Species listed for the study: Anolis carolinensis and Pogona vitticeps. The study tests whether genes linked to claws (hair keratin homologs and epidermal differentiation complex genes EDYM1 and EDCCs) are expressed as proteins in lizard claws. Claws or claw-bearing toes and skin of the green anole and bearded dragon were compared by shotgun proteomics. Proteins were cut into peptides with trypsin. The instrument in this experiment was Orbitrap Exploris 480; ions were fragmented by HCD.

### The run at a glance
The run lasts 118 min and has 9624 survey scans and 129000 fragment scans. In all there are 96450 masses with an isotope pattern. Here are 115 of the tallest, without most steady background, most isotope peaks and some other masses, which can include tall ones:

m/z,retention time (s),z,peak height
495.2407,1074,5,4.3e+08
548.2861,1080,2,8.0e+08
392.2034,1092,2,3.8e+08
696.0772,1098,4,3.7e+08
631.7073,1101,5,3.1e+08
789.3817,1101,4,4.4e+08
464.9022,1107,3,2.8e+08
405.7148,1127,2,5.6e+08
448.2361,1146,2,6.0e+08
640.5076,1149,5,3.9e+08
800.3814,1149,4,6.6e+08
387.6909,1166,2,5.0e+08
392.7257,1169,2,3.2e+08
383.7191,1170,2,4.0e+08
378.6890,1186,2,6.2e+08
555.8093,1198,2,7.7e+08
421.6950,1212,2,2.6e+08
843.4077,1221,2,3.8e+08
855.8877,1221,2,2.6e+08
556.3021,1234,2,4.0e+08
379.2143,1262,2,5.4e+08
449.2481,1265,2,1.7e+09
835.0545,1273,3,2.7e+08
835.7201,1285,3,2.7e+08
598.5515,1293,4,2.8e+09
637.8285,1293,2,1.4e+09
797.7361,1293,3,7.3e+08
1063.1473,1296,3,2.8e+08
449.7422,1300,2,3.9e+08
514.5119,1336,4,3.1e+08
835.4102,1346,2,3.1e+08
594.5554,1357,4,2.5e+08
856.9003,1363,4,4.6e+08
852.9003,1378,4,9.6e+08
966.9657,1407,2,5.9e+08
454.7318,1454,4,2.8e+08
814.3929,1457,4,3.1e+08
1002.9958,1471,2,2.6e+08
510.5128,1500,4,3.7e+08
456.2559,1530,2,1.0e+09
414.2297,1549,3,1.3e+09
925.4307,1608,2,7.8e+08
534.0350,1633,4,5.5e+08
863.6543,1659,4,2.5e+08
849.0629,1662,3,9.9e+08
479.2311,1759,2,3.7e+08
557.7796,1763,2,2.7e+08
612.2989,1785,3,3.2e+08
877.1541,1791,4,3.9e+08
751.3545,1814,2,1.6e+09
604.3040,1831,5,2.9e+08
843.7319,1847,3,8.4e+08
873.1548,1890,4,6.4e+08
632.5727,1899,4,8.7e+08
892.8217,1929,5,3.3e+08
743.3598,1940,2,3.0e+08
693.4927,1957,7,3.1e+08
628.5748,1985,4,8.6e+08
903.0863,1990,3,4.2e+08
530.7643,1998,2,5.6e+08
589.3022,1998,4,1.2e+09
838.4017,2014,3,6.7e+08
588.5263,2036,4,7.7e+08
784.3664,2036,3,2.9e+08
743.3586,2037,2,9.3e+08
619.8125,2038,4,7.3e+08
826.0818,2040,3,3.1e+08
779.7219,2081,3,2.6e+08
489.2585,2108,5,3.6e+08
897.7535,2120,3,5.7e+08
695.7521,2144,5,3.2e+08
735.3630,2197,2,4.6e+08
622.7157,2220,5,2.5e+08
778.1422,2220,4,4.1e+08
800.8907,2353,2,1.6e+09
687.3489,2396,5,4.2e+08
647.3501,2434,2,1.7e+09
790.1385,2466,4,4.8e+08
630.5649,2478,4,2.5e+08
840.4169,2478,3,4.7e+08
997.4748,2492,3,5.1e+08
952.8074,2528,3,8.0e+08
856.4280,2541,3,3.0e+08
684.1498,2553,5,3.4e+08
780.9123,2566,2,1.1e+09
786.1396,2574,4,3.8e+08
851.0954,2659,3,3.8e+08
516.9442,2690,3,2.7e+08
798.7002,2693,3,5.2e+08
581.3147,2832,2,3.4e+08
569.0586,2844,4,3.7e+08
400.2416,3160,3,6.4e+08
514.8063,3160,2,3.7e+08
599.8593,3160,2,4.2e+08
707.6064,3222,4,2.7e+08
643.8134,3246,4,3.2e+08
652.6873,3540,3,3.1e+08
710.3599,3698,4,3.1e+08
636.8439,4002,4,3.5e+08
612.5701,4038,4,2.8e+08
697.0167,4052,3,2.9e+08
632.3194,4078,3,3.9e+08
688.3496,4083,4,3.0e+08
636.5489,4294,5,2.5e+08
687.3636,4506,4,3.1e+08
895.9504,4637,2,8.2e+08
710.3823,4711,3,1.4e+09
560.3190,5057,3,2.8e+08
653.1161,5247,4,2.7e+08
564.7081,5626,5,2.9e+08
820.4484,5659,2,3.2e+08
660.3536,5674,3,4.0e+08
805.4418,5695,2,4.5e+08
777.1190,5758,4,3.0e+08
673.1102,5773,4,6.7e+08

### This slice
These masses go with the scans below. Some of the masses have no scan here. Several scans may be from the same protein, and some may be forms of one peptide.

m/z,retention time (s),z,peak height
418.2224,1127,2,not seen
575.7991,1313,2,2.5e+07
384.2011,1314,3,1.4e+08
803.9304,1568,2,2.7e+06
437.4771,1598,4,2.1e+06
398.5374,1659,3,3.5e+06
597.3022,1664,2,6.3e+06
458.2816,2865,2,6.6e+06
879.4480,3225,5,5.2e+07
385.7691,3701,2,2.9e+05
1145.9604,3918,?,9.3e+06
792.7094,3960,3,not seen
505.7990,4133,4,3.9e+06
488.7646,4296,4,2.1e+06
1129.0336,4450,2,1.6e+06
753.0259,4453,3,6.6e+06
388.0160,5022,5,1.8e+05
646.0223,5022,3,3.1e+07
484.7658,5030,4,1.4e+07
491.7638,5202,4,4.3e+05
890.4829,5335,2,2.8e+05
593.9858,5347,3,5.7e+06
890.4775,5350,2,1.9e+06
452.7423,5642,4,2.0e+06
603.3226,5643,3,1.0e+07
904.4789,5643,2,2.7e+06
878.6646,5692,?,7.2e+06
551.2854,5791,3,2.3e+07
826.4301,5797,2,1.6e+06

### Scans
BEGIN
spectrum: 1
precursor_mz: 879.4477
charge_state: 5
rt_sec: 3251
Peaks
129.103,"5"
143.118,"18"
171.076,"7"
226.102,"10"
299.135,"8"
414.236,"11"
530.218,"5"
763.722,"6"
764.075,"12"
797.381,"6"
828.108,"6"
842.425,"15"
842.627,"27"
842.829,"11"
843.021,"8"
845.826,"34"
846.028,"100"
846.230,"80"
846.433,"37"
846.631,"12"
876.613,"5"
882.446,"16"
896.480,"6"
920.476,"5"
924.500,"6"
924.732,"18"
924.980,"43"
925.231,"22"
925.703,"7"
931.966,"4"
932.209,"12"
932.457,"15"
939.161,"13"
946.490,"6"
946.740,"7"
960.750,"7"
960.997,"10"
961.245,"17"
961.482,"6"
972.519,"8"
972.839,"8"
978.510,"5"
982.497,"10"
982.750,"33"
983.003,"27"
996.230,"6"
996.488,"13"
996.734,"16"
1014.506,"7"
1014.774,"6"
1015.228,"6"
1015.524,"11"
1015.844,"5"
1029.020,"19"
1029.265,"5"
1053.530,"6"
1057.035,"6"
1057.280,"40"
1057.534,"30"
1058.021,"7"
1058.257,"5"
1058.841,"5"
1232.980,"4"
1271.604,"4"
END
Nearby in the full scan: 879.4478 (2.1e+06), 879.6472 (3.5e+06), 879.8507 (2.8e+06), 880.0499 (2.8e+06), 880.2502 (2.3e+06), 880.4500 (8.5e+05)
Possible identities: unidentified

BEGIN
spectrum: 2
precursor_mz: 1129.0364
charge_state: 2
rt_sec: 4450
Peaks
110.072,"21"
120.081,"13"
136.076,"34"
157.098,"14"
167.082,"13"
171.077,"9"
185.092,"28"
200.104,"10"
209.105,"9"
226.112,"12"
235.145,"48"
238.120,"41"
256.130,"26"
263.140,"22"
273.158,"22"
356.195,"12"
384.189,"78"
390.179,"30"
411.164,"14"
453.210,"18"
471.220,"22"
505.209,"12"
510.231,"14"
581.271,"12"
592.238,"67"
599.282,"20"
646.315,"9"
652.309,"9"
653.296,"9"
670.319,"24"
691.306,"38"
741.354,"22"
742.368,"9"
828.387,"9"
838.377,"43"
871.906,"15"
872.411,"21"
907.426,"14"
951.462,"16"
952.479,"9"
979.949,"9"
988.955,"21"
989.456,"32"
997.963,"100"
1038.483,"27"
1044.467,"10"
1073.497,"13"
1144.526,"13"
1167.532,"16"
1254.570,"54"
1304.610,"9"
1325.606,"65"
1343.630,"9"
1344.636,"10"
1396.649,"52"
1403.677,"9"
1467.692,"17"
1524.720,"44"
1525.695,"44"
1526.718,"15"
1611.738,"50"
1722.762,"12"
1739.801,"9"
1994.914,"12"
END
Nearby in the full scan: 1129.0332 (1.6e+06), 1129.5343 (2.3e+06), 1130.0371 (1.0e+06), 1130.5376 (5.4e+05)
Possible identities:
#1 YVPSAQSGAAASESLFVSDHAY (secure)
Source protein: Fructose-bisphosphate aldolase (ALDOA, A0A6J0U140)
Peak identities: 390.179 = y3 | 505.209 = y4 | 592.238 = y5 | 691.306 = y6 | 838.377 = y7 | 951.462 = y8 | 1038.483 = y9 | 1167.532 = y10 | 1254.570 = y11 | 1325.606 = y12 | 1396.649 = y13 | 1467.692 = y14 | 1524.720 = y15 | 1611.738 = y16 | 1739.801 = y17 | 1994.914 = y20 | 997.963 = y20^2+ | 263.140 = b2 | 646.315 = b6 | 1722.762 = y17-NH3 | 988.955 = y20-H2O^2+ | 989.456 = y20-NH3^2+ | 1073.497 = b12-NH3 | 235.145 = a2 | 157.098 = internal PS-CO | 167.082 = internal PS-H2O | 185.092 = internal PS | 200.104 = internal AQ | 209.105 = internal HA | 238.120 = internal PSA-H2O | 256.130 = internal PSA | 384.189 = internal PSAQ | 411.164 = internal SDHA | 471.220 = internal PSAQS | 110.072 = Imm-H | 120.081 = Imm-F | 136.076 = Imm-Y

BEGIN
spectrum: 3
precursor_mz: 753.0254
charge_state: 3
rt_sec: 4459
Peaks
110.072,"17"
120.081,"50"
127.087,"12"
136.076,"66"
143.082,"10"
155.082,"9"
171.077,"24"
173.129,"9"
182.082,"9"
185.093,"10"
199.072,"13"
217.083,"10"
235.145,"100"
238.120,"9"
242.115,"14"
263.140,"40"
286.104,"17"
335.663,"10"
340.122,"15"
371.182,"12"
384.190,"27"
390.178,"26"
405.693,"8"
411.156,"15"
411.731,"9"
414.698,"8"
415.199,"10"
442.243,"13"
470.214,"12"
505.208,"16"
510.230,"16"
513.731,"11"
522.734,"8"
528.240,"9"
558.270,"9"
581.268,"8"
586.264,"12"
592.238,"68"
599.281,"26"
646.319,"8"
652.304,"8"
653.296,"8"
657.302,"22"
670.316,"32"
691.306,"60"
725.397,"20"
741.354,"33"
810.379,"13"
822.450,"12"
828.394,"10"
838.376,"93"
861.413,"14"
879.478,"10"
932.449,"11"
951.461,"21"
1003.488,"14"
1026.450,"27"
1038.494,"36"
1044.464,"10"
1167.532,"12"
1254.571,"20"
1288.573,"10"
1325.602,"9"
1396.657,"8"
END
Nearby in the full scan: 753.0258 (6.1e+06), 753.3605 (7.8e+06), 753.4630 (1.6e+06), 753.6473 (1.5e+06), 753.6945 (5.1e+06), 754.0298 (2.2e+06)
The same neutral mass as scan 2, at another charge and at about the same time. Shared peaks include that scan's y5, y6, y7, y8, y9, y10, y11 and y12.
Possible identities:
#1 YVPSAQSGAAASESLFVSDHAY (secure)
Source protein: Fructose-bisphosphate aldolase (ALDOA, A0A6J0U140)
Peak identities: 182.082 = y1 | 390.178 = y3 | 505.208 = y4 | 592.238 = y5 | 691.306 = y6 | 838.376 = y7 | 951.461 = y8 | 1038.494 = y9 | 1167.532 = y10 | 1254.571 = y11 | 1325.602 = y12 | 263.140 = b2 | 646.319 = b6 | 861.413 = b9 | 932.449 = b10 | 1003.488 = b11 | 235.145 = a2 | 143.082 = internal AA | 185.093 = internal PS | 199.072 = internal SE-H2O | 217.083 = internal SE | 384.190 = internal PSAQ | 528.240 = internal PSAQSG | 110.072 = Imm-H | 120.081 = Imm-F | 136.076 = Imm-Y

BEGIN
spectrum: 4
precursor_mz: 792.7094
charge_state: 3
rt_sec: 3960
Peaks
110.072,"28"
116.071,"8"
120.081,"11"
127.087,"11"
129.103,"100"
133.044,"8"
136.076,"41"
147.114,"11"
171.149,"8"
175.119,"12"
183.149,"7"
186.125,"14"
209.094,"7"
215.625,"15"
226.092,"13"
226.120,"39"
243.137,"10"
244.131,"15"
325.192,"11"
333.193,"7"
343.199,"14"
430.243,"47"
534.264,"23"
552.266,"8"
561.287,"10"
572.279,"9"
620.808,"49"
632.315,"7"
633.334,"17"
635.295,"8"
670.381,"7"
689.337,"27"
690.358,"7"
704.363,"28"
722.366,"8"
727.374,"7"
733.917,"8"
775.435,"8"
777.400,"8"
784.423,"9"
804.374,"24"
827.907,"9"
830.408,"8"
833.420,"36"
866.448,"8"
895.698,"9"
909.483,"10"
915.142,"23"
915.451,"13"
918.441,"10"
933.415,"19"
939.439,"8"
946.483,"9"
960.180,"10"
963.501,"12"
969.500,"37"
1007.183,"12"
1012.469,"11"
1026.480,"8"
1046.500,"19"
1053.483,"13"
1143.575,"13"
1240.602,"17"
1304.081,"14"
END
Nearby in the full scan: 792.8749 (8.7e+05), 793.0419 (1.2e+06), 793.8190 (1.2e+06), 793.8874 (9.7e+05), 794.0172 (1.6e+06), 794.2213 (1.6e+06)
Possible identities: no confident match

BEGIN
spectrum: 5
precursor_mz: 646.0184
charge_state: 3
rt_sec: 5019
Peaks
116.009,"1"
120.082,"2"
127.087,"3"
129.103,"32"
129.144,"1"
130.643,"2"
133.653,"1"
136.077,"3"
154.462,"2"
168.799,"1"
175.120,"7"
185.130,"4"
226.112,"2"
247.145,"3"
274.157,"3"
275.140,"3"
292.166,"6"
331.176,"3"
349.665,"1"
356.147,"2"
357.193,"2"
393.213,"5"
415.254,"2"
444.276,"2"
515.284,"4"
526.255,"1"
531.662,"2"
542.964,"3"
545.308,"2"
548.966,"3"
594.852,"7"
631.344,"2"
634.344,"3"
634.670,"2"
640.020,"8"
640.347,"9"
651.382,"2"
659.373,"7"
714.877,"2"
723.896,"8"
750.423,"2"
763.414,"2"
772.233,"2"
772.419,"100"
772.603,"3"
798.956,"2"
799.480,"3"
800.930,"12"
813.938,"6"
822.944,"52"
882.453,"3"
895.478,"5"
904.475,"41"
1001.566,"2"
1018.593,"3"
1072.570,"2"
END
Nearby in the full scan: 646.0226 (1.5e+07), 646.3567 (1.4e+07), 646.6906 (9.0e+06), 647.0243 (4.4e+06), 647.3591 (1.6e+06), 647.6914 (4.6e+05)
Possible identities:
#1 KYTPEEVAMATVTALRR (secure)
Source protein: Fructose-bisphosphate aldolase (ALDOA, A0A6J0U140)
Peak identities: 175.120 = y1 | 444.276 = y8^2+ | 1018.593 = y9 | 545.308 = y10^2+ | 594.852 = y11^2+ | 659.373 = y12^2+ | 723.896 = y13^2+ | 772.419 = y14^2+ | 515.284 = y14^3+ | 822.944 = y15^2+ | 548.966 = y15^3+ | 904.475 = y16^2+ | 292.166 = b2 | 393.213 = b3 | 799.480 = y7-NH3 | 1001.566 = y9-NH3 | 714.877 = y13-H2O^2+ | 763.414 = y14-H2O^2+ | 813.938 = y15-H2O^2+ | 895.478 = y16-H2O^2+ | 274.157 = b2-H2O | 275.140 = b2-NH3 | 640.020 = parent-H2O^3+ | 640.347 = parent-NH3^3+ | 185.130 = internal AL | 356.147 = internal PEE | 526.255 = internal PEEVA | 136.077 = Imm-Y

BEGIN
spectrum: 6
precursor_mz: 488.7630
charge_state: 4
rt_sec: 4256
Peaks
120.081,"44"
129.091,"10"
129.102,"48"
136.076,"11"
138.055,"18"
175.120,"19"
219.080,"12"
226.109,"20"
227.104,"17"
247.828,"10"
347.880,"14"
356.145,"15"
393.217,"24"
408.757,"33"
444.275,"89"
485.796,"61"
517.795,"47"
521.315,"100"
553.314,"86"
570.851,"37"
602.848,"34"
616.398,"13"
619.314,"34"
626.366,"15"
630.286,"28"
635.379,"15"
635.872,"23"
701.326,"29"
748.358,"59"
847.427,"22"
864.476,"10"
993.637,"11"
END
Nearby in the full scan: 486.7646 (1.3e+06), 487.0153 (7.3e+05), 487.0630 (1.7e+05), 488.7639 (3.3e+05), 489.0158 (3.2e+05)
Compared with scan 5, this peptide measures about 15.99 Da heavier. Shared peaks include scan 5's b3, y1 and y8^2+. Shifted by that mass, divided by the ion's charge: that scan's y10^2+ to 553.314, y11^2+ to 602.848.
Possible identities:
#1 KYTPEEVAM[Oxidation]ATVTALRR (secure)
Source protein: Fructose-bisphosphate aldolase (ALDOA, A0A6J0U140)
Peak identities: 175.120 = y1 | 616.398 = y5 | 408.757 = y7^2+ | 444.275 = y8^2+ | 517.795 = y9^2+ | 553.314 = y10^2+ | 602.848 = y11^2+ | 393.217 = b3 | 619.314 = b5 | 748.358 = b6 | 847.427 = b7 | 485.796 = y9-CH4SO^2+ | 521.315 = y10-CH4SO^2+ | 570.851 = y11-CH4SO^2+ | 219.080 = internal AM[Oxidation] | 227.104 = internal PE | 356.145 = internal PEE | 136.076 = Imm-Y

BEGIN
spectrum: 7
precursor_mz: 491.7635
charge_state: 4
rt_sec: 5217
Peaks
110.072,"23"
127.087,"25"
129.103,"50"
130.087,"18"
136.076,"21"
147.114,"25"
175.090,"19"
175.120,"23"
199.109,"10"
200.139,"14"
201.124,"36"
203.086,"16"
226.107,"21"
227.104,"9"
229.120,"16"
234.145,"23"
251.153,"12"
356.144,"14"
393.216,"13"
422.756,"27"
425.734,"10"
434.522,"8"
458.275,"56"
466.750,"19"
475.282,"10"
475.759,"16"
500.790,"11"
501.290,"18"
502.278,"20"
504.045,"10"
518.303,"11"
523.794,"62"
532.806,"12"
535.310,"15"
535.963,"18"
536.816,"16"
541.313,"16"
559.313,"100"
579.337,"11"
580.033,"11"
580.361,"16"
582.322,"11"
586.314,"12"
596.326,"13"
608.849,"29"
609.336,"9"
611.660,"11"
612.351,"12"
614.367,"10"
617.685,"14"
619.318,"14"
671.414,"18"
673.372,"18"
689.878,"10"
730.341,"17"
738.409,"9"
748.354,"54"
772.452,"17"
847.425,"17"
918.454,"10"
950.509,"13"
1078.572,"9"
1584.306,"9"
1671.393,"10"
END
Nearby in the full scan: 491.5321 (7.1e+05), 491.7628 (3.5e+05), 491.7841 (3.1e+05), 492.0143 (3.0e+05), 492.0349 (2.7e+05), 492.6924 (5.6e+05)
Possible identities:
#1 KYTPEEVAMAT[Formyl]VTALRR (uncertain)
#2 KYTPEEVAMATVT[Formyl]ALRR (uncertain)
The site of the modification is ambiguous.
Source protein: Fructose-bisphosphate aldolase (ALDOA, A0A6J0U140)
Peak identities for the leading candidate: 175.120 = y1 | 422.756 = y7^2+ | 458.275 = y8^2+ | 523.794 = y9^2+ | 559.313 = y10^2+ | 608.849 = y11^2+ | 673.372 = y12^2+ | 393.216 = b3 | 619.318 = b5 | 748.354 = b6 | 847.425 = b7 | 918.454 = b8 | 730.341 = b6-H2O | 356.144 = internal PEE | 136.076 = Imm-Y

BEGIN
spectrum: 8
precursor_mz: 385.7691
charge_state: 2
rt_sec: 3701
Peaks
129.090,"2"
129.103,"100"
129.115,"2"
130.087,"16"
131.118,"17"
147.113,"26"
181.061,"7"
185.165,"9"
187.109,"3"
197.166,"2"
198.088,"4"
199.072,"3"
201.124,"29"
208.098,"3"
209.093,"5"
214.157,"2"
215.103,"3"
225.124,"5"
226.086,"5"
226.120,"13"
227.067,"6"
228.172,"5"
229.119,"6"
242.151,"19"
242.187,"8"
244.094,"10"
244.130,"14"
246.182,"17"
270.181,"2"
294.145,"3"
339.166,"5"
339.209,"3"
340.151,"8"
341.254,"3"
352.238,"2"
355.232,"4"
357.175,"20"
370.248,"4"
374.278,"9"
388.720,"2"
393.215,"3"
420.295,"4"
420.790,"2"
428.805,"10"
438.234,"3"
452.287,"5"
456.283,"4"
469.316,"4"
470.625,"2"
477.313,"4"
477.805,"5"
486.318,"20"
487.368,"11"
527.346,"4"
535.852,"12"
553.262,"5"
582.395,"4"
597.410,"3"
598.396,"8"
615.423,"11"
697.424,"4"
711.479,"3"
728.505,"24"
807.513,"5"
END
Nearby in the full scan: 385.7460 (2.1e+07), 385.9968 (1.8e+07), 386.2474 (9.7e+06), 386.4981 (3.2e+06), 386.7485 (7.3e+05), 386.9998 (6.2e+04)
Possible identities: not identified

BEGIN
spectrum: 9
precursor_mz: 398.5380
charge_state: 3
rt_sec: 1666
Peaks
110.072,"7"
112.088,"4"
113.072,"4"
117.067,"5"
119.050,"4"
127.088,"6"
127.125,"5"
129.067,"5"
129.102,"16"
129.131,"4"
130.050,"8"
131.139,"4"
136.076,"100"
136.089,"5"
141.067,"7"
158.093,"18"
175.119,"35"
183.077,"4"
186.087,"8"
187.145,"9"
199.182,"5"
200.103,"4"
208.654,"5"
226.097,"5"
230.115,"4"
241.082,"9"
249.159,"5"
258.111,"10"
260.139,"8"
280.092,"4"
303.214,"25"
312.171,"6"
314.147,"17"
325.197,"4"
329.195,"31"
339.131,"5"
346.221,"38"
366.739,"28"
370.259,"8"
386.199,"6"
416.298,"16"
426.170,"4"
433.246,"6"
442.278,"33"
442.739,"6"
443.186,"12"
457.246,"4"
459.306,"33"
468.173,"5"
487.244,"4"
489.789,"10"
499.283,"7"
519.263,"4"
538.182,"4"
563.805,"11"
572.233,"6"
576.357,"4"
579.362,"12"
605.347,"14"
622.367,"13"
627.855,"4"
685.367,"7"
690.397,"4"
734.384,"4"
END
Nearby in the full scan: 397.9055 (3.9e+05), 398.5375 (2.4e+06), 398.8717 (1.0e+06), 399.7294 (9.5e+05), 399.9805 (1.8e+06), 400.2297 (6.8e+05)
Possible identities:
#1 NAQEEYIK[Carbamyl]R (probable)
Source protein: Fructose-bisphosphate aldolase (ALDOA, A0A6J0U140)
Peak identities: 175.119 = y1 | 346.221 = y2 | 459.306 = y3 | 622.367 = y4 | 186.087 = b2 | 314.147 = b3 | 443.186 = b4 | 572.233 = b5 | 329.195 = y2-NH3 | 442.278 = y3-NH3 | 605.347 = y4-NH3 | 734.384 = y5-NH3 | 158.093 = a2 | 200.103 = internal AQ | 230.115 = internal QE-CO | 258.111 = internal QE | 112.088 = Imm-R-NH3 | 136.076 = Imm-Y

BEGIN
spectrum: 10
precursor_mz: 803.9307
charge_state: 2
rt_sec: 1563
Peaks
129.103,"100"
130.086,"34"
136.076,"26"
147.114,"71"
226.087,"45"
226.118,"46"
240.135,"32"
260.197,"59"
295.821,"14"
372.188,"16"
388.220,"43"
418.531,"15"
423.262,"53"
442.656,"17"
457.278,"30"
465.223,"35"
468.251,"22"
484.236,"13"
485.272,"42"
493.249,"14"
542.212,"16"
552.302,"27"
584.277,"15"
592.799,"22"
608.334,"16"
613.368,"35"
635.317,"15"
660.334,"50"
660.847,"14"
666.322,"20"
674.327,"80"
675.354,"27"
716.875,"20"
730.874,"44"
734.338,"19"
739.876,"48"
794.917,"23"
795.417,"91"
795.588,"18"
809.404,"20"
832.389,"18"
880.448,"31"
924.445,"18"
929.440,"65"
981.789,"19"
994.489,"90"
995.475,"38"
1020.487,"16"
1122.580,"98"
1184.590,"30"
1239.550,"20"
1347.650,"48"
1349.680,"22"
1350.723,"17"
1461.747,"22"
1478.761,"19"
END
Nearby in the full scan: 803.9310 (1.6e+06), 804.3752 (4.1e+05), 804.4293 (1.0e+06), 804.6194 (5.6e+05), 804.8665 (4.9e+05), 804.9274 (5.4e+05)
Possible identities:
#1 KENLKNAQEEYIK (secure)
Source protein: Fructose-bisphosphate aldolase (ALDOA, A0A6J0U140)
Peak identities: 147.114 = y1 | 260.197 = y2 | 423.262 = y3 | 552.302 = y4 | 809.404 = y6 | 880.448 = y7 | 994.489 = y8 | 1122.580 = y9 | 675.354 = y11^2+ | 1478.761 = y12 | 739.876 = y12^2+ | 372.188 = b3 | 485.272 = b4 | 613.368 = b5 | 1184.590 = b10 | 592.799 = b10^2+ | 1347.650 = b11 | 674.327 = b11^2+ | 730.874 = b12^2+ | 129.103 = y1-H2O | 130.086 = y1-NH3 | 240.135 = b2-H2O | 468.251 = b4-NH3 | 584.277 = b10-NH3^2+ | 457.278 = a4 | 794.917 = parent-H2O^2+ | 795.417 = parent-NH3^2+ | 136.076 = Imm-Y

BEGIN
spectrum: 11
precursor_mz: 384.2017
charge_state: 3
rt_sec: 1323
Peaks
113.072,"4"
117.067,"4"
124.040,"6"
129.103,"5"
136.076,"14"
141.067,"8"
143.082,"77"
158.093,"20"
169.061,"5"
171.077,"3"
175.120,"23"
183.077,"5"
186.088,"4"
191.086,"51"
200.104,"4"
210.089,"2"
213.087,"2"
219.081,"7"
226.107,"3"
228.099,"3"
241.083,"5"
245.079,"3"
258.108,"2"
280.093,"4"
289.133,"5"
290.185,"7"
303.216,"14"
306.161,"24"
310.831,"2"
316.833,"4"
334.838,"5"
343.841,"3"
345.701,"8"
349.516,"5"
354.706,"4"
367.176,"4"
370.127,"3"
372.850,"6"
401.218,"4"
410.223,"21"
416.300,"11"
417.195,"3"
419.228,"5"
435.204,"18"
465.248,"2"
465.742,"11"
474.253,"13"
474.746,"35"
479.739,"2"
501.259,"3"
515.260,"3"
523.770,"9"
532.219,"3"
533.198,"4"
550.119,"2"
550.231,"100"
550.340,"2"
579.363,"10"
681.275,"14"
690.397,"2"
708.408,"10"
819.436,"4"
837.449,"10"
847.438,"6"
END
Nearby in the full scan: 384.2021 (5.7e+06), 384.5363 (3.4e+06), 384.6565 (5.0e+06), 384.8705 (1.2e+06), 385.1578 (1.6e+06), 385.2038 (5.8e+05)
Relative to scan 9, the neutral mass is about 43.01 Da lighter. Recurring here: that scan's b2 and y1. Moved by the same mass: that scan's y2 to 303.216, y3 to 416.300, y4 to 579.363.
Possible identities:
#1 NAQEEYIKR (secure)
Source protein: Fructose-bisphosphate aldolase (ALDOA, A0A6J0U140)
Peak identities: 175.120 = y1 | 303.216 = y2 | 416.300 = y3 | 579.363 = y4 | 290.185 = y4^2+ | 708.408 = y5 | 354.706 = y5^2+ | 837.449 = y6 | 419.228 = y6^2+ | 186.088 = b2 | 690.397 = y5-H2O | 345.701 = y5-H2O^2+ | 819.436 = y6-H2O | 410.223 = y6-H2O^2+ | 474.253 = y7-H2O^2+ | 474.746 = y7-NH3^2+ | 169.061 = b2-NH3 | 479.739 = b8-H2O^2+ | 158.093 = a2 | 136.076 = Imm-Y

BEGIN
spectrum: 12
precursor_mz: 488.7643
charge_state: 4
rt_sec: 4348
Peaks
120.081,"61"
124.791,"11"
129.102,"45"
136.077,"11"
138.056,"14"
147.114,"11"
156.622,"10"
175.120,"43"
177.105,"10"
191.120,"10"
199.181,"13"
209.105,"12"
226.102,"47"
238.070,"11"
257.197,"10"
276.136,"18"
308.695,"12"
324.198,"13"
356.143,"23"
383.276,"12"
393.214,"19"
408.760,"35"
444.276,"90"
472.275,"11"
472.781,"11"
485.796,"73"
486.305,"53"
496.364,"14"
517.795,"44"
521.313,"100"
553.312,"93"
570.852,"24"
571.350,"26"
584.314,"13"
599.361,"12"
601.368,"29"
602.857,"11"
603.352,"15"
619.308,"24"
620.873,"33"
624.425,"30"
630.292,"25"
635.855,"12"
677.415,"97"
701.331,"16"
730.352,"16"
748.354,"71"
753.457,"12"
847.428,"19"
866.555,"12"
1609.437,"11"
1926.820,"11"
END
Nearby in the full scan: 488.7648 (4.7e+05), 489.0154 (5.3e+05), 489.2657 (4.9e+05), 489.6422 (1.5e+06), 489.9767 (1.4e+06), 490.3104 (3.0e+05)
Same precursor as scan 6, but 2 min later. Shared peaks include scan 6's b5, b6, b7, y1, y7^2+, y8^2+, y9^2+ and y10^2+.
Possible identities:
#1 KYTPEEVAM[Oxidation]ATVTALRR (secure)
Source protein: Fructose-bisphosphate aldolase (ALDOA, A0A6J0U140)
Peak identities: 175.120 = y1 | 408.760 = y7^2+ | 444.276 = y8^2+ | 517.795 = y9^2+ | 553.312 = y10^2+ | 393.214 = b3 | 619.308 = b5 | 748.354 = b6 | 847.428 = b7 | 599.361 = y5-NH3 | 485.796 = y9-CH4SO^2+ | 521.313 = y10-CH4SO^2+ | 356.143 = internal PEE | 136.077 = Imm-Y

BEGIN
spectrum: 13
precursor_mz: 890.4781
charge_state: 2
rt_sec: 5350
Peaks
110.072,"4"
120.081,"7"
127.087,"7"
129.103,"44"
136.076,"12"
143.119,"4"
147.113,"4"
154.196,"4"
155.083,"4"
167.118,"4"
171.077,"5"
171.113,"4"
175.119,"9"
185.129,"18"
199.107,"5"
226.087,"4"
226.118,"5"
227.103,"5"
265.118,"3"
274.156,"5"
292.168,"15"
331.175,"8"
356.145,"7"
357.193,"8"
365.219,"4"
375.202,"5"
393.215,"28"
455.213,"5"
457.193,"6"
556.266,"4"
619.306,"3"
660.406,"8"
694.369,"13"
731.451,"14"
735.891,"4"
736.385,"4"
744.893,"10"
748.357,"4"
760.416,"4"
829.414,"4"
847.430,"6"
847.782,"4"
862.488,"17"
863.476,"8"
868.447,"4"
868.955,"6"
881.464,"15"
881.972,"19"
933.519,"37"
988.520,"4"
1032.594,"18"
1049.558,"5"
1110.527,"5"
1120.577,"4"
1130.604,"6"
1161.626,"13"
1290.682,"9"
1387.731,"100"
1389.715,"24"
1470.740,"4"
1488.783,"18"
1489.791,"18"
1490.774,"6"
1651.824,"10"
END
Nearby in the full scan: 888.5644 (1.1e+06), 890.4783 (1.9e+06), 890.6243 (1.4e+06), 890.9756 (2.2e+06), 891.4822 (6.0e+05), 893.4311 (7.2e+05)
Against scan 5, the neutral mass is about 156.09 Da lighter. Recurring here: that scan's b2, b3 and y1. Shifted by that mass, divided by the ion's charge: that scan's y9 to 862.488 (y8 here), y14^2+ to 694.369 (y13^2+ here), y15^2+ to 744.893 (y14^2+ here).
Possible identities:
#1 KYTPEEVAMATVTALR (secure)
Source protein: Fructose-bisphosphate aldolase (ALDOA, A0A6J0U140)
Peak identities: 175.119 = y1 | 660.406 = y6 | 731.451 = y7 | 862.488 = y8 | 933.519 = y9 | 1032.594 = y10 | 1161.626 = y11 | 1290.682 = y12 | 1387.731 = y13 | 694.369 = y13^2+ | 1488.783 = y14 | 744.893 = y14^2+ | 1651.824 = y15 | 292.168 = b2 | 393.215 = b3 | 619.306 = b5 | 748.357 = b6 | 847.430 = b7 | 735.891 = y14-H2O^2+ | 736.385 = y14-NH3^2+ | 274.156 = b2-H2O | 375.202 = b3-H2O | 829.414 = b7-H2O | 365.219 = a3 | 881.464 = parent-H2O^2+ | 881.972 = parent-NH3^2+ | 143.119 = internal VA-CO | 171.113 = internal VA | 185.129 = internal AL | 199.107 = internal TP | 227.103 = internal PE | 265.118 = internal YT | 356.145 = internal PEE | 455.213 = internal PEEV | 457.193 = internal TPEE | 136.076 = Imm-Y | 1489.791 = y14 13C

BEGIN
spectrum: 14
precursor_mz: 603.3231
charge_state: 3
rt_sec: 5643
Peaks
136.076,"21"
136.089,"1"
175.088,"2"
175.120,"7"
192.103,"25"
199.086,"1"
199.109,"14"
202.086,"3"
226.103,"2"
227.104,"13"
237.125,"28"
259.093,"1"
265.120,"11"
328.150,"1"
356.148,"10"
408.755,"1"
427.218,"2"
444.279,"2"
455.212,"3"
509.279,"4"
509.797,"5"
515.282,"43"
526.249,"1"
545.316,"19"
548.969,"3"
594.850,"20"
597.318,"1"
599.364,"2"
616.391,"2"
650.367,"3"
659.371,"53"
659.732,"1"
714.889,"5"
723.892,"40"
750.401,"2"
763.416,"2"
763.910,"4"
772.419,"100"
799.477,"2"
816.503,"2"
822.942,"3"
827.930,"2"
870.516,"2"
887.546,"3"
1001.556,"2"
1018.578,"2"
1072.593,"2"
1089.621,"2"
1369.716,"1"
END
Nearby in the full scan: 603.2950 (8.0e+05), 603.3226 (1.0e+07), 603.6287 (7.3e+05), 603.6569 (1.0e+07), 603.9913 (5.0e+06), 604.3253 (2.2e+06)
Compared with scan 5, this peptide measures about 128.09 Da lighter. Recurring here: that scan's y10^2+, y11^2+, y12^2+, y13^2+, y14^2+, y14^3+, y15^2+ and y15^3+. Moved by the same mass: scan 5's b3 to 265.120 (b2 here).
Possible identities:
#1 YTPEEVAMATVTALRR (secure)
Source protein: Fructose-bisphosphate aldolase (ALDOA, A0A6J0U140)
Peak identities: 175.120 = y1 | 616.391 = y5 | 816.503 = y7 | 408.755 = y7^2+ | 887.546 = y8 | 444.279 = y8^2+ | 1018.578 = y9 | 509.797 = y9^2+ | 1089.621 = y10 | 545.316 = y10^2+ | 594.850 = y11^2+ | 659.371 = y12^2+ | 723.892 = y13^2+ | 772.419 = y14^2+ | 515.282 = y14^3+ | 822.942 = y15^2+ | 548.969 = y15^3+ | 265.120 = b2 | 599.364 = y5-NH3 | 799.477 = y7-NH3 | 870.516 = y8-NH3 | 1001.556 = y9-NH3 | 1072.593 = y10-NH3 | 650.367 = y12-H2O^2+ | 714.889 = y13-H2O^2+ | 763.416 = y14-H2O^2+ | 763.910 = y14-NH3^2+ | 237.125 = a2 | 597.318 = parent-H2O^3+ | 199.109 = internal TP | 227.104 = internal PE | 259.093 = internal EE | 328.150 = internal TPE | 356.148 = internal PEE | 455.212 = internal PEEV | 526.249 = internal PEEVA | 136.076 = Imm-Y

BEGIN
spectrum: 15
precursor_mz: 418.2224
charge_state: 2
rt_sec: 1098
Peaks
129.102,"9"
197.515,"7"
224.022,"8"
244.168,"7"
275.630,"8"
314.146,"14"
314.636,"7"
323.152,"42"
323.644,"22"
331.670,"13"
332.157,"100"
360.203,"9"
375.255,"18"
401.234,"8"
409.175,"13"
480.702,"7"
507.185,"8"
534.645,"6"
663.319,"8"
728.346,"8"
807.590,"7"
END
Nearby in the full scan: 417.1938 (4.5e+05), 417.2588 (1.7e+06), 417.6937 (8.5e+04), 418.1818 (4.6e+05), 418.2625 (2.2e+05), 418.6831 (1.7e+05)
Possible identities: unassigned

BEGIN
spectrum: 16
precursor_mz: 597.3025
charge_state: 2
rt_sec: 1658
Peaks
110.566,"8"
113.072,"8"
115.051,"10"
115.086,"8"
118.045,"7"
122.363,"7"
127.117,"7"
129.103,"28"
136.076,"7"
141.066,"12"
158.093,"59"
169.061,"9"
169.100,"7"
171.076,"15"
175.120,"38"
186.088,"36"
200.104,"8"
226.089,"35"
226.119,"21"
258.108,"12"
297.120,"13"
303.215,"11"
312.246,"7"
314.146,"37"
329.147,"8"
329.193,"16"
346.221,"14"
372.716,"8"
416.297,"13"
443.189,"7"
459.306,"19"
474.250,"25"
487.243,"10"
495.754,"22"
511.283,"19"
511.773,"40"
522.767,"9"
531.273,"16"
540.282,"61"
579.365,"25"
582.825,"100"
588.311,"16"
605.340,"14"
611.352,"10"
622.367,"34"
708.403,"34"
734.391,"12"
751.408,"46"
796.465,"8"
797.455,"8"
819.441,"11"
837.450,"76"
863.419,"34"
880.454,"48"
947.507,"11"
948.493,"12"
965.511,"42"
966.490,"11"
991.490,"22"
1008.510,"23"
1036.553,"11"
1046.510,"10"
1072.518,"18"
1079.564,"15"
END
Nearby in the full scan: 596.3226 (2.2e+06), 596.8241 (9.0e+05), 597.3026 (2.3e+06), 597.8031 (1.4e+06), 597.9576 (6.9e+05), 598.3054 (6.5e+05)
The same neutral mass as scan 9, in a different charge state and at about the same time. The peaks in common include that scan's b2, b3, b4, y1, y2, y3 and y4.
Possible identities:
#1 NAQEEYIK[Carbamyl]R (probable)
Source protein: Fructose-bisphosphate aldolase (ALDOA, A0A6J0U140)
Peak identities: 175.120 = y1 | 346.221 = y2 | 459.306 = y3 | 622.367 = y4 | 751.408 = y5 | 880.454 = y6 | 1008.510 = y7 | 1079.564 = y8 | 540.282 = y8^2+ | 186.088 = b2 | 314.146 = b3 | 443.189 = b4 | 329.193 = y2-NH3 | 605.340 = y4-NH3 | 734.391 = y5-NH3 | 863.419 = y6-NH3 | 991.490 = y7-NH3 | 495.754 = y7-H2O^2+ | 531.273 = y8-H2O^2+ | 169.061 = b2-NH3 | 297.120 = b3-NH3 | 158.093 = a2 | 200.104 = internal AQ | 258.108 = internal QE | 329.147 = internal AQE | 136.076 = Imm-Y

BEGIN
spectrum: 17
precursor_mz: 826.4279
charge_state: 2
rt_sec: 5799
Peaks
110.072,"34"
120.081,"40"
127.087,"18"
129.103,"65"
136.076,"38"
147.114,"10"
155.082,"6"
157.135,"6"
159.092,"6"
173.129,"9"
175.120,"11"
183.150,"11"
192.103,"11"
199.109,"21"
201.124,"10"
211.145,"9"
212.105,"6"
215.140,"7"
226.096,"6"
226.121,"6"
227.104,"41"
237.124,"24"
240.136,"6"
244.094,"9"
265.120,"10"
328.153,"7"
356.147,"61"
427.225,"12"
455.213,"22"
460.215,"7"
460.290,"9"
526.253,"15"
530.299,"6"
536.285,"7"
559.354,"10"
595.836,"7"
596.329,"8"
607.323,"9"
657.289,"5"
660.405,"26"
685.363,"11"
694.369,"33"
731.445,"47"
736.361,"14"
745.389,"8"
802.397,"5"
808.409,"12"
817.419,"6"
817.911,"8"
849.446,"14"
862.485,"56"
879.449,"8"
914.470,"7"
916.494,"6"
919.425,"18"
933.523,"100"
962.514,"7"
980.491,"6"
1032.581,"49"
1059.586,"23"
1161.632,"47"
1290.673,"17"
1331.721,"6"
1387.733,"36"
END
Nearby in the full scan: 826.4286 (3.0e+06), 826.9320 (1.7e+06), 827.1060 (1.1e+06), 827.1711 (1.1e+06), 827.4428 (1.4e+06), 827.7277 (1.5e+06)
Relative to scan 13, the neutral mass is about 128.10 Da lighter. The peaks in common include scan 13's y6, y7, y8, y9, y11, y12, y13 and y13^2+. Moved by the same mass: scan 13's b3 to 265.120 (b2 here).
Possible identities:
#1 YTPEEVAMATVTALR (secure)
Source protein: Fructose-bisphosphate aldolase (ALDOA, A0A6J0U140)
Peak identities: 175.120 = y1 | 460.290 = y4 | 559.354 = y5 | 660.405 = y6 | 731.445 = y7 | 862.485 = y8 | 933.523 = y9 | 1161.632 = y11 | 1290.673 = y12 | 1387.733 = y13 | 694.369 = y13^2+ | 265.120 = b2 | 916.494 = y9-NH3 | 685.363 = y13-H2O^2+ | 237.124 = a2 | 817.419 = parent-H2O^2+ | 817.911 = parent-NH3^2+ | 173.129 = internal TV-CO | 199.109 = internal TP | 201.124 = internal TV | 227.104 = internal PE | 328.153 = internal TPE | 356.147 = internal PEE | 455.213 = internal PEEV | 526.253 = internal PEEVA | 136.076 = Imm-Y

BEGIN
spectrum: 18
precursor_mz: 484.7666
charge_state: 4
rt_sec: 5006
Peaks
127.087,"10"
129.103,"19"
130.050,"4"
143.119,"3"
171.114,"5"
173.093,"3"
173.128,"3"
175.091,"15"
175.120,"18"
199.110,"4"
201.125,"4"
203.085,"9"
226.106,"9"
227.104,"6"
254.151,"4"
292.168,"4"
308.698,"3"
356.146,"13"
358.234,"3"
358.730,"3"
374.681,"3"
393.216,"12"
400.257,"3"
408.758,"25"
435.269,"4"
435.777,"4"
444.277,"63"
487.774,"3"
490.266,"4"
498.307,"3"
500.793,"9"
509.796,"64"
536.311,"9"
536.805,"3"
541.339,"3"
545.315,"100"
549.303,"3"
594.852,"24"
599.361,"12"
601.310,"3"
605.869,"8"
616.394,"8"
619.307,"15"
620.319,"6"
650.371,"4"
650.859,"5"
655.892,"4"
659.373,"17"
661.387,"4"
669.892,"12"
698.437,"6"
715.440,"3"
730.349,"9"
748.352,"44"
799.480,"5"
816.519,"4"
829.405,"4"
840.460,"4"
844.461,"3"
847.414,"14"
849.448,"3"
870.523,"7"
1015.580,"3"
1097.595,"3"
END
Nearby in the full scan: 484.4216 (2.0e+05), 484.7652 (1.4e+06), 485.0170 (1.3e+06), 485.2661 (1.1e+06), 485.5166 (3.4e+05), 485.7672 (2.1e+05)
Same neutral mass as scan 5, in a different charge state and at about the same time. The peaks in common include scan 5's b2, b3, y1, y8^2+, y10^2+, y11^2+ and y12^2+.
Possible identities:
#1 KYTPEEVAMATVTALRR (secure)
Source protein: Fructose-bisphosphate aldolase (ALDOA, A0A6J0U140)
Peak identities: 175.120 = y1 | 616.394 = y5 | 308.698 = y5^2+ | 358.234 = y6^2+ | 408.758 = y7^2+ | 444.277 = y8^2+ | 509.796 = y9^2+ | 545.315 = y10^2+ | 594.852 = y11^2+ | 659.373 = y12^2+ | 292.168 = b2 | 393.216 = b3 | 490.266 = b4 | 619.307 = b5 | 748.352 = b6 | 374.681 = b6^2+ | 847.414 = b7 | 599.361 = y5-NH3 | 698.437 = y6-NH3 | 799.480 = y7-NH3 | 870.523 = y8-NH3 | 435.269 = y8-H2O^2+ | 500.793 = y9-H2O^2+ | 536.311 = y10-H2O^2+ | 536.805 = y10-NH3^2+ | 650.371 = y12-H2O^2+ | 650.859 = y12-NH3^2+ | 730.349 = b6-H2O | 829.405 = b7-H2O | 143.119 = internal VA-CO | 171.114 = internal VA | 173.093 = internal AT | 173.128 = internal TV-CO | 175.091 = internal AM-CO | 199.110 = internal TP | 201.125 = internal TV | 203.085 = internal AM | 227.104 = internal PE | 356.146 = internal PEE

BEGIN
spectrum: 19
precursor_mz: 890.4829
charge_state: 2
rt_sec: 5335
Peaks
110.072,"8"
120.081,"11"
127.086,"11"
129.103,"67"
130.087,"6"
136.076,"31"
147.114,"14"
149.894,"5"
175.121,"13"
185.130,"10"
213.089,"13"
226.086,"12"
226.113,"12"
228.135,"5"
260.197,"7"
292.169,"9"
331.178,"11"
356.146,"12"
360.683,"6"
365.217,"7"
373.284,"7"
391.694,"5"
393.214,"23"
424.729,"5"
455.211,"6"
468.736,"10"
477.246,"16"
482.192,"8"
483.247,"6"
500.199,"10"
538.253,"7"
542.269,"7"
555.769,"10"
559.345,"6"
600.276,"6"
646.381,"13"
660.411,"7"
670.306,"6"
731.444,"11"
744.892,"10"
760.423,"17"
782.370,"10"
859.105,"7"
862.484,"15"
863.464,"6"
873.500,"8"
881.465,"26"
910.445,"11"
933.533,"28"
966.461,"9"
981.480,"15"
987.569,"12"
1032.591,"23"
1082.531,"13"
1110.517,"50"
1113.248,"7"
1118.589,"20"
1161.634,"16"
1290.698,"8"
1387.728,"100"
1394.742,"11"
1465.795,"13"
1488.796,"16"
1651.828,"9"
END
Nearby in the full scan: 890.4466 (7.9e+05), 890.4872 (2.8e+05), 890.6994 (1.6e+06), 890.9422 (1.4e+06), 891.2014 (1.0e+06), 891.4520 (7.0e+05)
Same precursor as scan 13 and at about the same time. Shared peaks include that scan's y8, y9, y10, y11, y13, y14, y14^2+ and y15.
Possible identities:
#1 KYTPEEVAMATVTALR (probable)
Source protein: Fructose-bisphosphate aldolase (ALDOA, A0A6J0U140)
Peak identities: 175.121 = y1 | 660.411 = y6 | 731.444 = y7 | 862.484 = y8 | 933.533 = y9 | 1032.591 = y10 | 1161.634 = y11 | 1387.728 = y13 | 1488.796 = y14 | 744.892 = y14^2+ | 1651.828 = y15 | 292.169 = b2 | 393.214 = b3 | 365.217 = a3 | 881.465 = parent-H2O^2+ | 356.146 = internal PEE | 136.076 = Imm-Y

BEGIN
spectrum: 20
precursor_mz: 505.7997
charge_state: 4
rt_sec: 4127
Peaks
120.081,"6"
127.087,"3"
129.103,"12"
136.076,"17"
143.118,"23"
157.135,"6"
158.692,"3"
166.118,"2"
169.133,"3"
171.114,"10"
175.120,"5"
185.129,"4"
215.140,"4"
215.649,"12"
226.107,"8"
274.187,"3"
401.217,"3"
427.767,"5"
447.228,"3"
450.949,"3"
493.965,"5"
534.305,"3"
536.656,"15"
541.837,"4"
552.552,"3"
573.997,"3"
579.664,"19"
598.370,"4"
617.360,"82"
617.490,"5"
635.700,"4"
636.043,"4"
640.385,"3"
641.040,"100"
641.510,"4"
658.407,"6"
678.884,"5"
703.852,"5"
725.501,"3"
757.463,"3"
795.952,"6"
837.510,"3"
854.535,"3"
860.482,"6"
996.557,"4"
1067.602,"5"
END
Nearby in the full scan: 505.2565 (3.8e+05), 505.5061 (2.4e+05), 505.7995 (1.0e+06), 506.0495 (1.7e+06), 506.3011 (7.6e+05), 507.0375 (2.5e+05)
Possible identities:
#1 VALEQERILNPVLDRVR (secure)
Source protein: Plakophilin-3 (PKP3, A0A6J0STP6)
Peak identities: 175.120 = y1 | 274.187 = y2 | 215.649 = y3^2+ | 658.407 = y5 | 757.463 = y6 | 854.535 = y7 | 427.767 = y7^2+ | 450.949 = y11^3+ | 493.965 = y12^3+ | 536.656 = y13^3+ | 579.664 = y14^3+ | 617.360 = y15^3+ | 641.040 = y16^3+ | 171.114 = b2 | 795.952 = b14^2+ | 640.385 = y5-H2O | 837.510 = y7-NH3 | 860.482 = y14-NH3^2+ | 143.118 = a2 | 157.135 = internal AL-CO | 185.129 = internal AL

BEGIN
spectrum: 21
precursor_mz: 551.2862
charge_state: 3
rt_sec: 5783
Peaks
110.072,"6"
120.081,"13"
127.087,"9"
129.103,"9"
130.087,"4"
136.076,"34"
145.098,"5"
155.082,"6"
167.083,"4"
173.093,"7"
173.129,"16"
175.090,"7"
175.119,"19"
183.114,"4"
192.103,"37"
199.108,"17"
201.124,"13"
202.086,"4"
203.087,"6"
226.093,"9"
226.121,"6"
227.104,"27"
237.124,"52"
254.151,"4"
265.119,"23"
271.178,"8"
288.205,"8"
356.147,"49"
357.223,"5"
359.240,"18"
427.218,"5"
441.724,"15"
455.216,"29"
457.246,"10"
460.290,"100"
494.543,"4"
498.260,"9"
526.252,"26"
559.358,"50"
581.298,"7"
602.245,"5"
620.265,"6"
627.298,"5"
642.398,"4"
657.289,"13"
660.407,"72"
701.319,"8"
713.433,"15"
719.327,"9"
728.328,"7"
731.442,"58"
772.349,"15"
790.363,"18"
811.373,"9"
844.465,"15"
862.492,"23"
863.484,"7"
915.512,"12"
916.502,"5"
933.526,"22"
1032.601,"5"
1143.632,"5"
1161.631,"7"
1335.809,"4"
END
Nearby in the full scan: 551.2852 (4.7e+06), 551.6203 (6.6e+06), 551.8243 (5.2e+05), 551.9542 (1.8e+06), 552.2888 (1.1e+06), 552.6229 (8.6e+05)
The same neutral mass as scan 17, at another charge and at about the same time. The peaks in common include scan 17's y1, y4, y5, y6, y7, y8, y9 and y11.
Possible identities:
#1 YTPEEVAMATVTALR (secure)
Source protein: Fructose-bisphosphate aldolase (ALDOA, A0A6J0U140)
Peak identities: 175.119 = y1 | 288.205 = y2 | 359.240 = y3 | 460.290 = y4 | 559.358 = y5 | 660.407 = y6 | 731.442 = y7 | 862.492 = y8 | 933.526 = y9 | 1032.601 = y10 | 1161.631 = y11 | 265.119 = b2 | 620.265 = b5 | 719.327 = b6 | 790.363 = b7 | 271.178 = y2-NH3 | 642.398 = y6-H2O | 713.433 = y7-H2O | 357.223 = y7-H2O^2+ | 844.465 = y8-H2O | 915.512 = y9-H2O | 916.502 = y9-NH3 | 1143.632 = y11-H2O | 602.245 = b5-H2O | 701.319 = b6-H2O | 772.349 = b7-H2O | 237.124 = a2 | 145.098 = internal AT-CO | 155.082 = internal AT-H2O | 173.093 = internal AT | 173.129 = internal TV-CO | 175.090 = internal AM-CO | 183.114 = internal TV-H2O | 199.108 = internal TP | 201.124 = internal TV | 203.087 = internal AM | 227.104 = internal PE | 356.147 = internal PEE | 455.216 = internal PEEV | 526.252 = internal PEEVA | 657.289 = internal PEEVAM | 136.076 = Imm-Y

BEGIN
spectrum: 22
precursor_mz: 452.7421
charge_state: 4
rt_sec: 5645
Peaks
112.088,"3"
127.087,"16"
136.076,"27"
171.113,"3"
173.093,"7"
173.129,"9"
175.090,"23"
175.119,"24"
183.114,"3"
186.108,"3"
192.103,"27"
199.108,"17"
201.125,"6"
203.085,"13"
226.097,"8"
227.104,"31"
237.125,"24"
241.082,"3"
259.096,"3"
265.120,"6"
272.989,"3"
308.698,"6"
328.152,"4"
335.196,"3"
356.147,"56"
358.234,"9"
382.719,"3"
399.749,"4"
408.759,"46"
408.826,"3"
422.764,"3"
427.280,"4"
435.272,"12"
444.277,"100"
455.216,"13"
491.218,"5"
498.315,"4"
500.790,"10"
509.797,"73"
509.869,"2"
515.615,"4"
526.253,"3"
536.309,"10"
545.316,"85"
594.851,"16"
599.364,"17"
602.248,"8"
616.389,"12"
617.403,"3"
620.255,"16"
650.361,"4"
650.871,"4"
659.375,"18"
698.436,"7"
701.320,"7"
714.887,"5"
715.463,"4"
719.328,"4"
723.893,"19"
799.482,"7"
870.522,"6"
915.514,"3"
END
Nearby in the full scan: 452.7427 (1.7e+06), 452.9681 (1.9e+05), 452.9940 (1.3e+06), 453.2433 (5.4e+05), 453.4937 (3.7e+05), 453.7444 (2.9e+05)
Same neutral mass as scan 14, at another charge and at about the same time. Shared peaks include scan 14's y5, y7^2+, y8^2+, y9^2+, y10^2+, y11^2+, y12^2+ and y13^2+.
Possible identities:
#1 YTPEEVAMATVTALRR (secure)
Source protein: Fructose-bisphosphate aldolase (ALDOA, A0A6J0U140)
Peak identities: 175.119 = y1 | 616.389 = y5 | 308.698 = y5^2+ | 715.463 = y6 | 358.234 = y6^2+ | 408.759 = y7^2+ | 444.277 = y8^2+ | 509.797 = y9^2+ | 545.316 = y10^2+ | 594.851 = y11^2+ | 659.375 = y12^2+ | 723.893 = y13^2+ | 265.120 = b2 | 491.218 = b4 | 620.255 = b5 | 719.328 = b6 | 427.280 = y3-NH3 | 498.315 = y4-NH3 | 599.364 = y5-NH3 | 698.436 = y6-NH3 | 799.482 = y7-NH3 | 399.749 = y7-H2O^2+ | 870.522 = y8-NH3 | 435.272 = y8-H2O^2+ | 500.790 = y9-H2O^2+ | 536.309 = y10-H2O^2+ | 650.361 = y12-H2O^2+ | 714.887 = y13-H2O^2+ | 602.248 = b5-H2O | 701.320 = b6-H2O | 237.125 = a2 | 171.113 = internal VA | 173.093 = internal AT | 173.129 = internal TV-CO | 175.090 = internal AM-CO | 183.114 = internal TV-H2O | 199.108 = internal TP | 201.125 = internal TV | 203.085 = internal AM | 227.104 = internal PE | 328.152 = internal TPE | 356.147 = internal PEE | 455.216 = internal PEEV | 526.253 = internal PEEVA | 112.088 = Imm-R-NH3 | 136.076 = Imm-Y

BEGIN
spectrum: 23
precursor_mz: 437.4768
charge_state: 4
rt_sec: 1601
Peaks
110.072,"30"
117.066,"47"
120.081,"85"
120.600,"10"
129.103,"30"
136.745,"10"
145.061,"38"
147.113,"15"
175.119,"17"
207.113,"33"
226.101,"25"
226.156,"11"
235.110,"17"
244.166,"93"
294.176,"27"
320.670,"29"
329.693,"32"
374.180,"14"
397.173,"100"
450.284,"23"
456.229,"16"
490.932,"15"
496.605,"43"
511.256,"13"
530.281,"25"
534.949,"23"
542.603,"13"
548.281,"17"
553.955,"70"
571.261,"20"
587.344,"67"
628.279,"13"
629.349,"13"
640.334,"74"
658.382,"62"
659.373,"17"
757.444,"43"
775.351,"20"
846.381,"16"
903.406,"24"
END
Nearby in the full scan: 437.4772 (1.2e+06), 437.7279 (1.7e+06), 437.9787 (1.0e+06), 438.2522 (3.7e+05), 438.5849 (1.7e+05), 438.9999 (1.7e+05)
Possible identities:
#1 SGDQRGNFQVAHFRK (secure)
Source protein: Phosphatidylethanolamine-binding protein 1 (PEBP1, A0A6J0SCF1)
Peak identities: 147.113 = y1 | 450.284 = y3 | 587.344 = y4 | 294.176 = y4^2+ | 658.382 = y5 | 329.693 = y5^2+ | 757.444 = y6 | 496.605 = y12^3+ | 534.949 = y13^3+ | 553.955 = y14^3+ | 145.061 = b2 | 129.103 = y1-H2O | 117.066 = a2 | 456.229 = internal QRGN | 110.072 = Imm-H | 120.081 = Imm-F

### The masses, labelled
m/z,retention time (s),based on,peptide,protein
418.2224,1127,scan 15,no label,-
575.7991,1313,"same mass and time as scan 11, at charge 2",NAQEEYIKR,ALDOA
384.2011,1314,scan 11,NAQEEYIKR,ALDOA
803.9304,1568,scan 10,KENLKNAQEEYIK,ALDOA
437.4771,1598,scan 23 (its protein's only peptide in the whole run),SGDQRGNFQVAHFRK,PEBP1 (rests on one peptide)
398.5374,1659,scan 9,NAQEEYIK[Carbamyl]R,ALDOA
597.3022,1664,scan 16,NAQEEYIK[Carbamyl]R,ALDOA
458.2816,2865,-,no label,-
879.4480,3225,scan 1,no label,-
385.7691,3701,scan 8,no label,-
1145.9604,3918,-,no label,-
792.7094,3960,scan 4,no label,-
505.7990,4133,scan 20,VALEQERILNPVLDRVR,PKP3
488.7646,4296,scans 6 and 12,KYTPEEVAM[Oxidation]ATVTALRR,ALDOA
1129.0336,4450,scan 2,YVPSAQSGAAASESLFVSDHAY,ALDOA
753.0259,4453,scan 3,YVPSAQSGAAASESLFVSDHAY,ALDOA
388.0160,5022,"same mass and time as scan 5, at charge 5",KYTPEEVAMATVTALRR,ALDOA
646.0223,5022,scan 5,KYTPEEVAMATVTALRR,ALDOA
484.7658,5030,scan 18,KYTPEEVAMATVTALRR,ALDOA
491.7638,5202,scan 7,KYTPEEVAMAT[Formyl]VTALRR (site uncertain),ALDOA
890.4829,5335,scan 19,KYTPEEVAMATVTALR,ALDOA
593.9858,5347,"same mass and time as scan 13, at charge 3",KYTPEEVAMATVTALR,ALDOA
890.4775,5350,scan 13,KYTPEEVAMATVTALR,ALDOA
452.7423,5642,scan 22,YTPEEVAMATVTALRR,ALDOA
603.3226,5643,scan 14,YTPEEVAMATVTALRR,ALDOA
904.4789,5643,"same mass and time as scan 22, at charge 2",YTPEEVAMATVTALRR,ALDOA
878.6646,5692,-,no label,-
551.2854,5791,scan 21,YTPEEVAMATVTALR,ALDOA
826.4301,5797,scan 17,YTPEEVAMATVTALR,ALDOA

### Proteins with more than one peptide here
- Scans 2, 3, 5, 6, 7, 9, 10, 11, 12, 13, 14, 16, 17, 18, 19, 21 and 22: 7 peptides of Fructose-bisphosphate aldolase (ALDOA, A0A6J0U140). These scans cover residues 243-259, 318-331 and 343-364 of its 364 residues.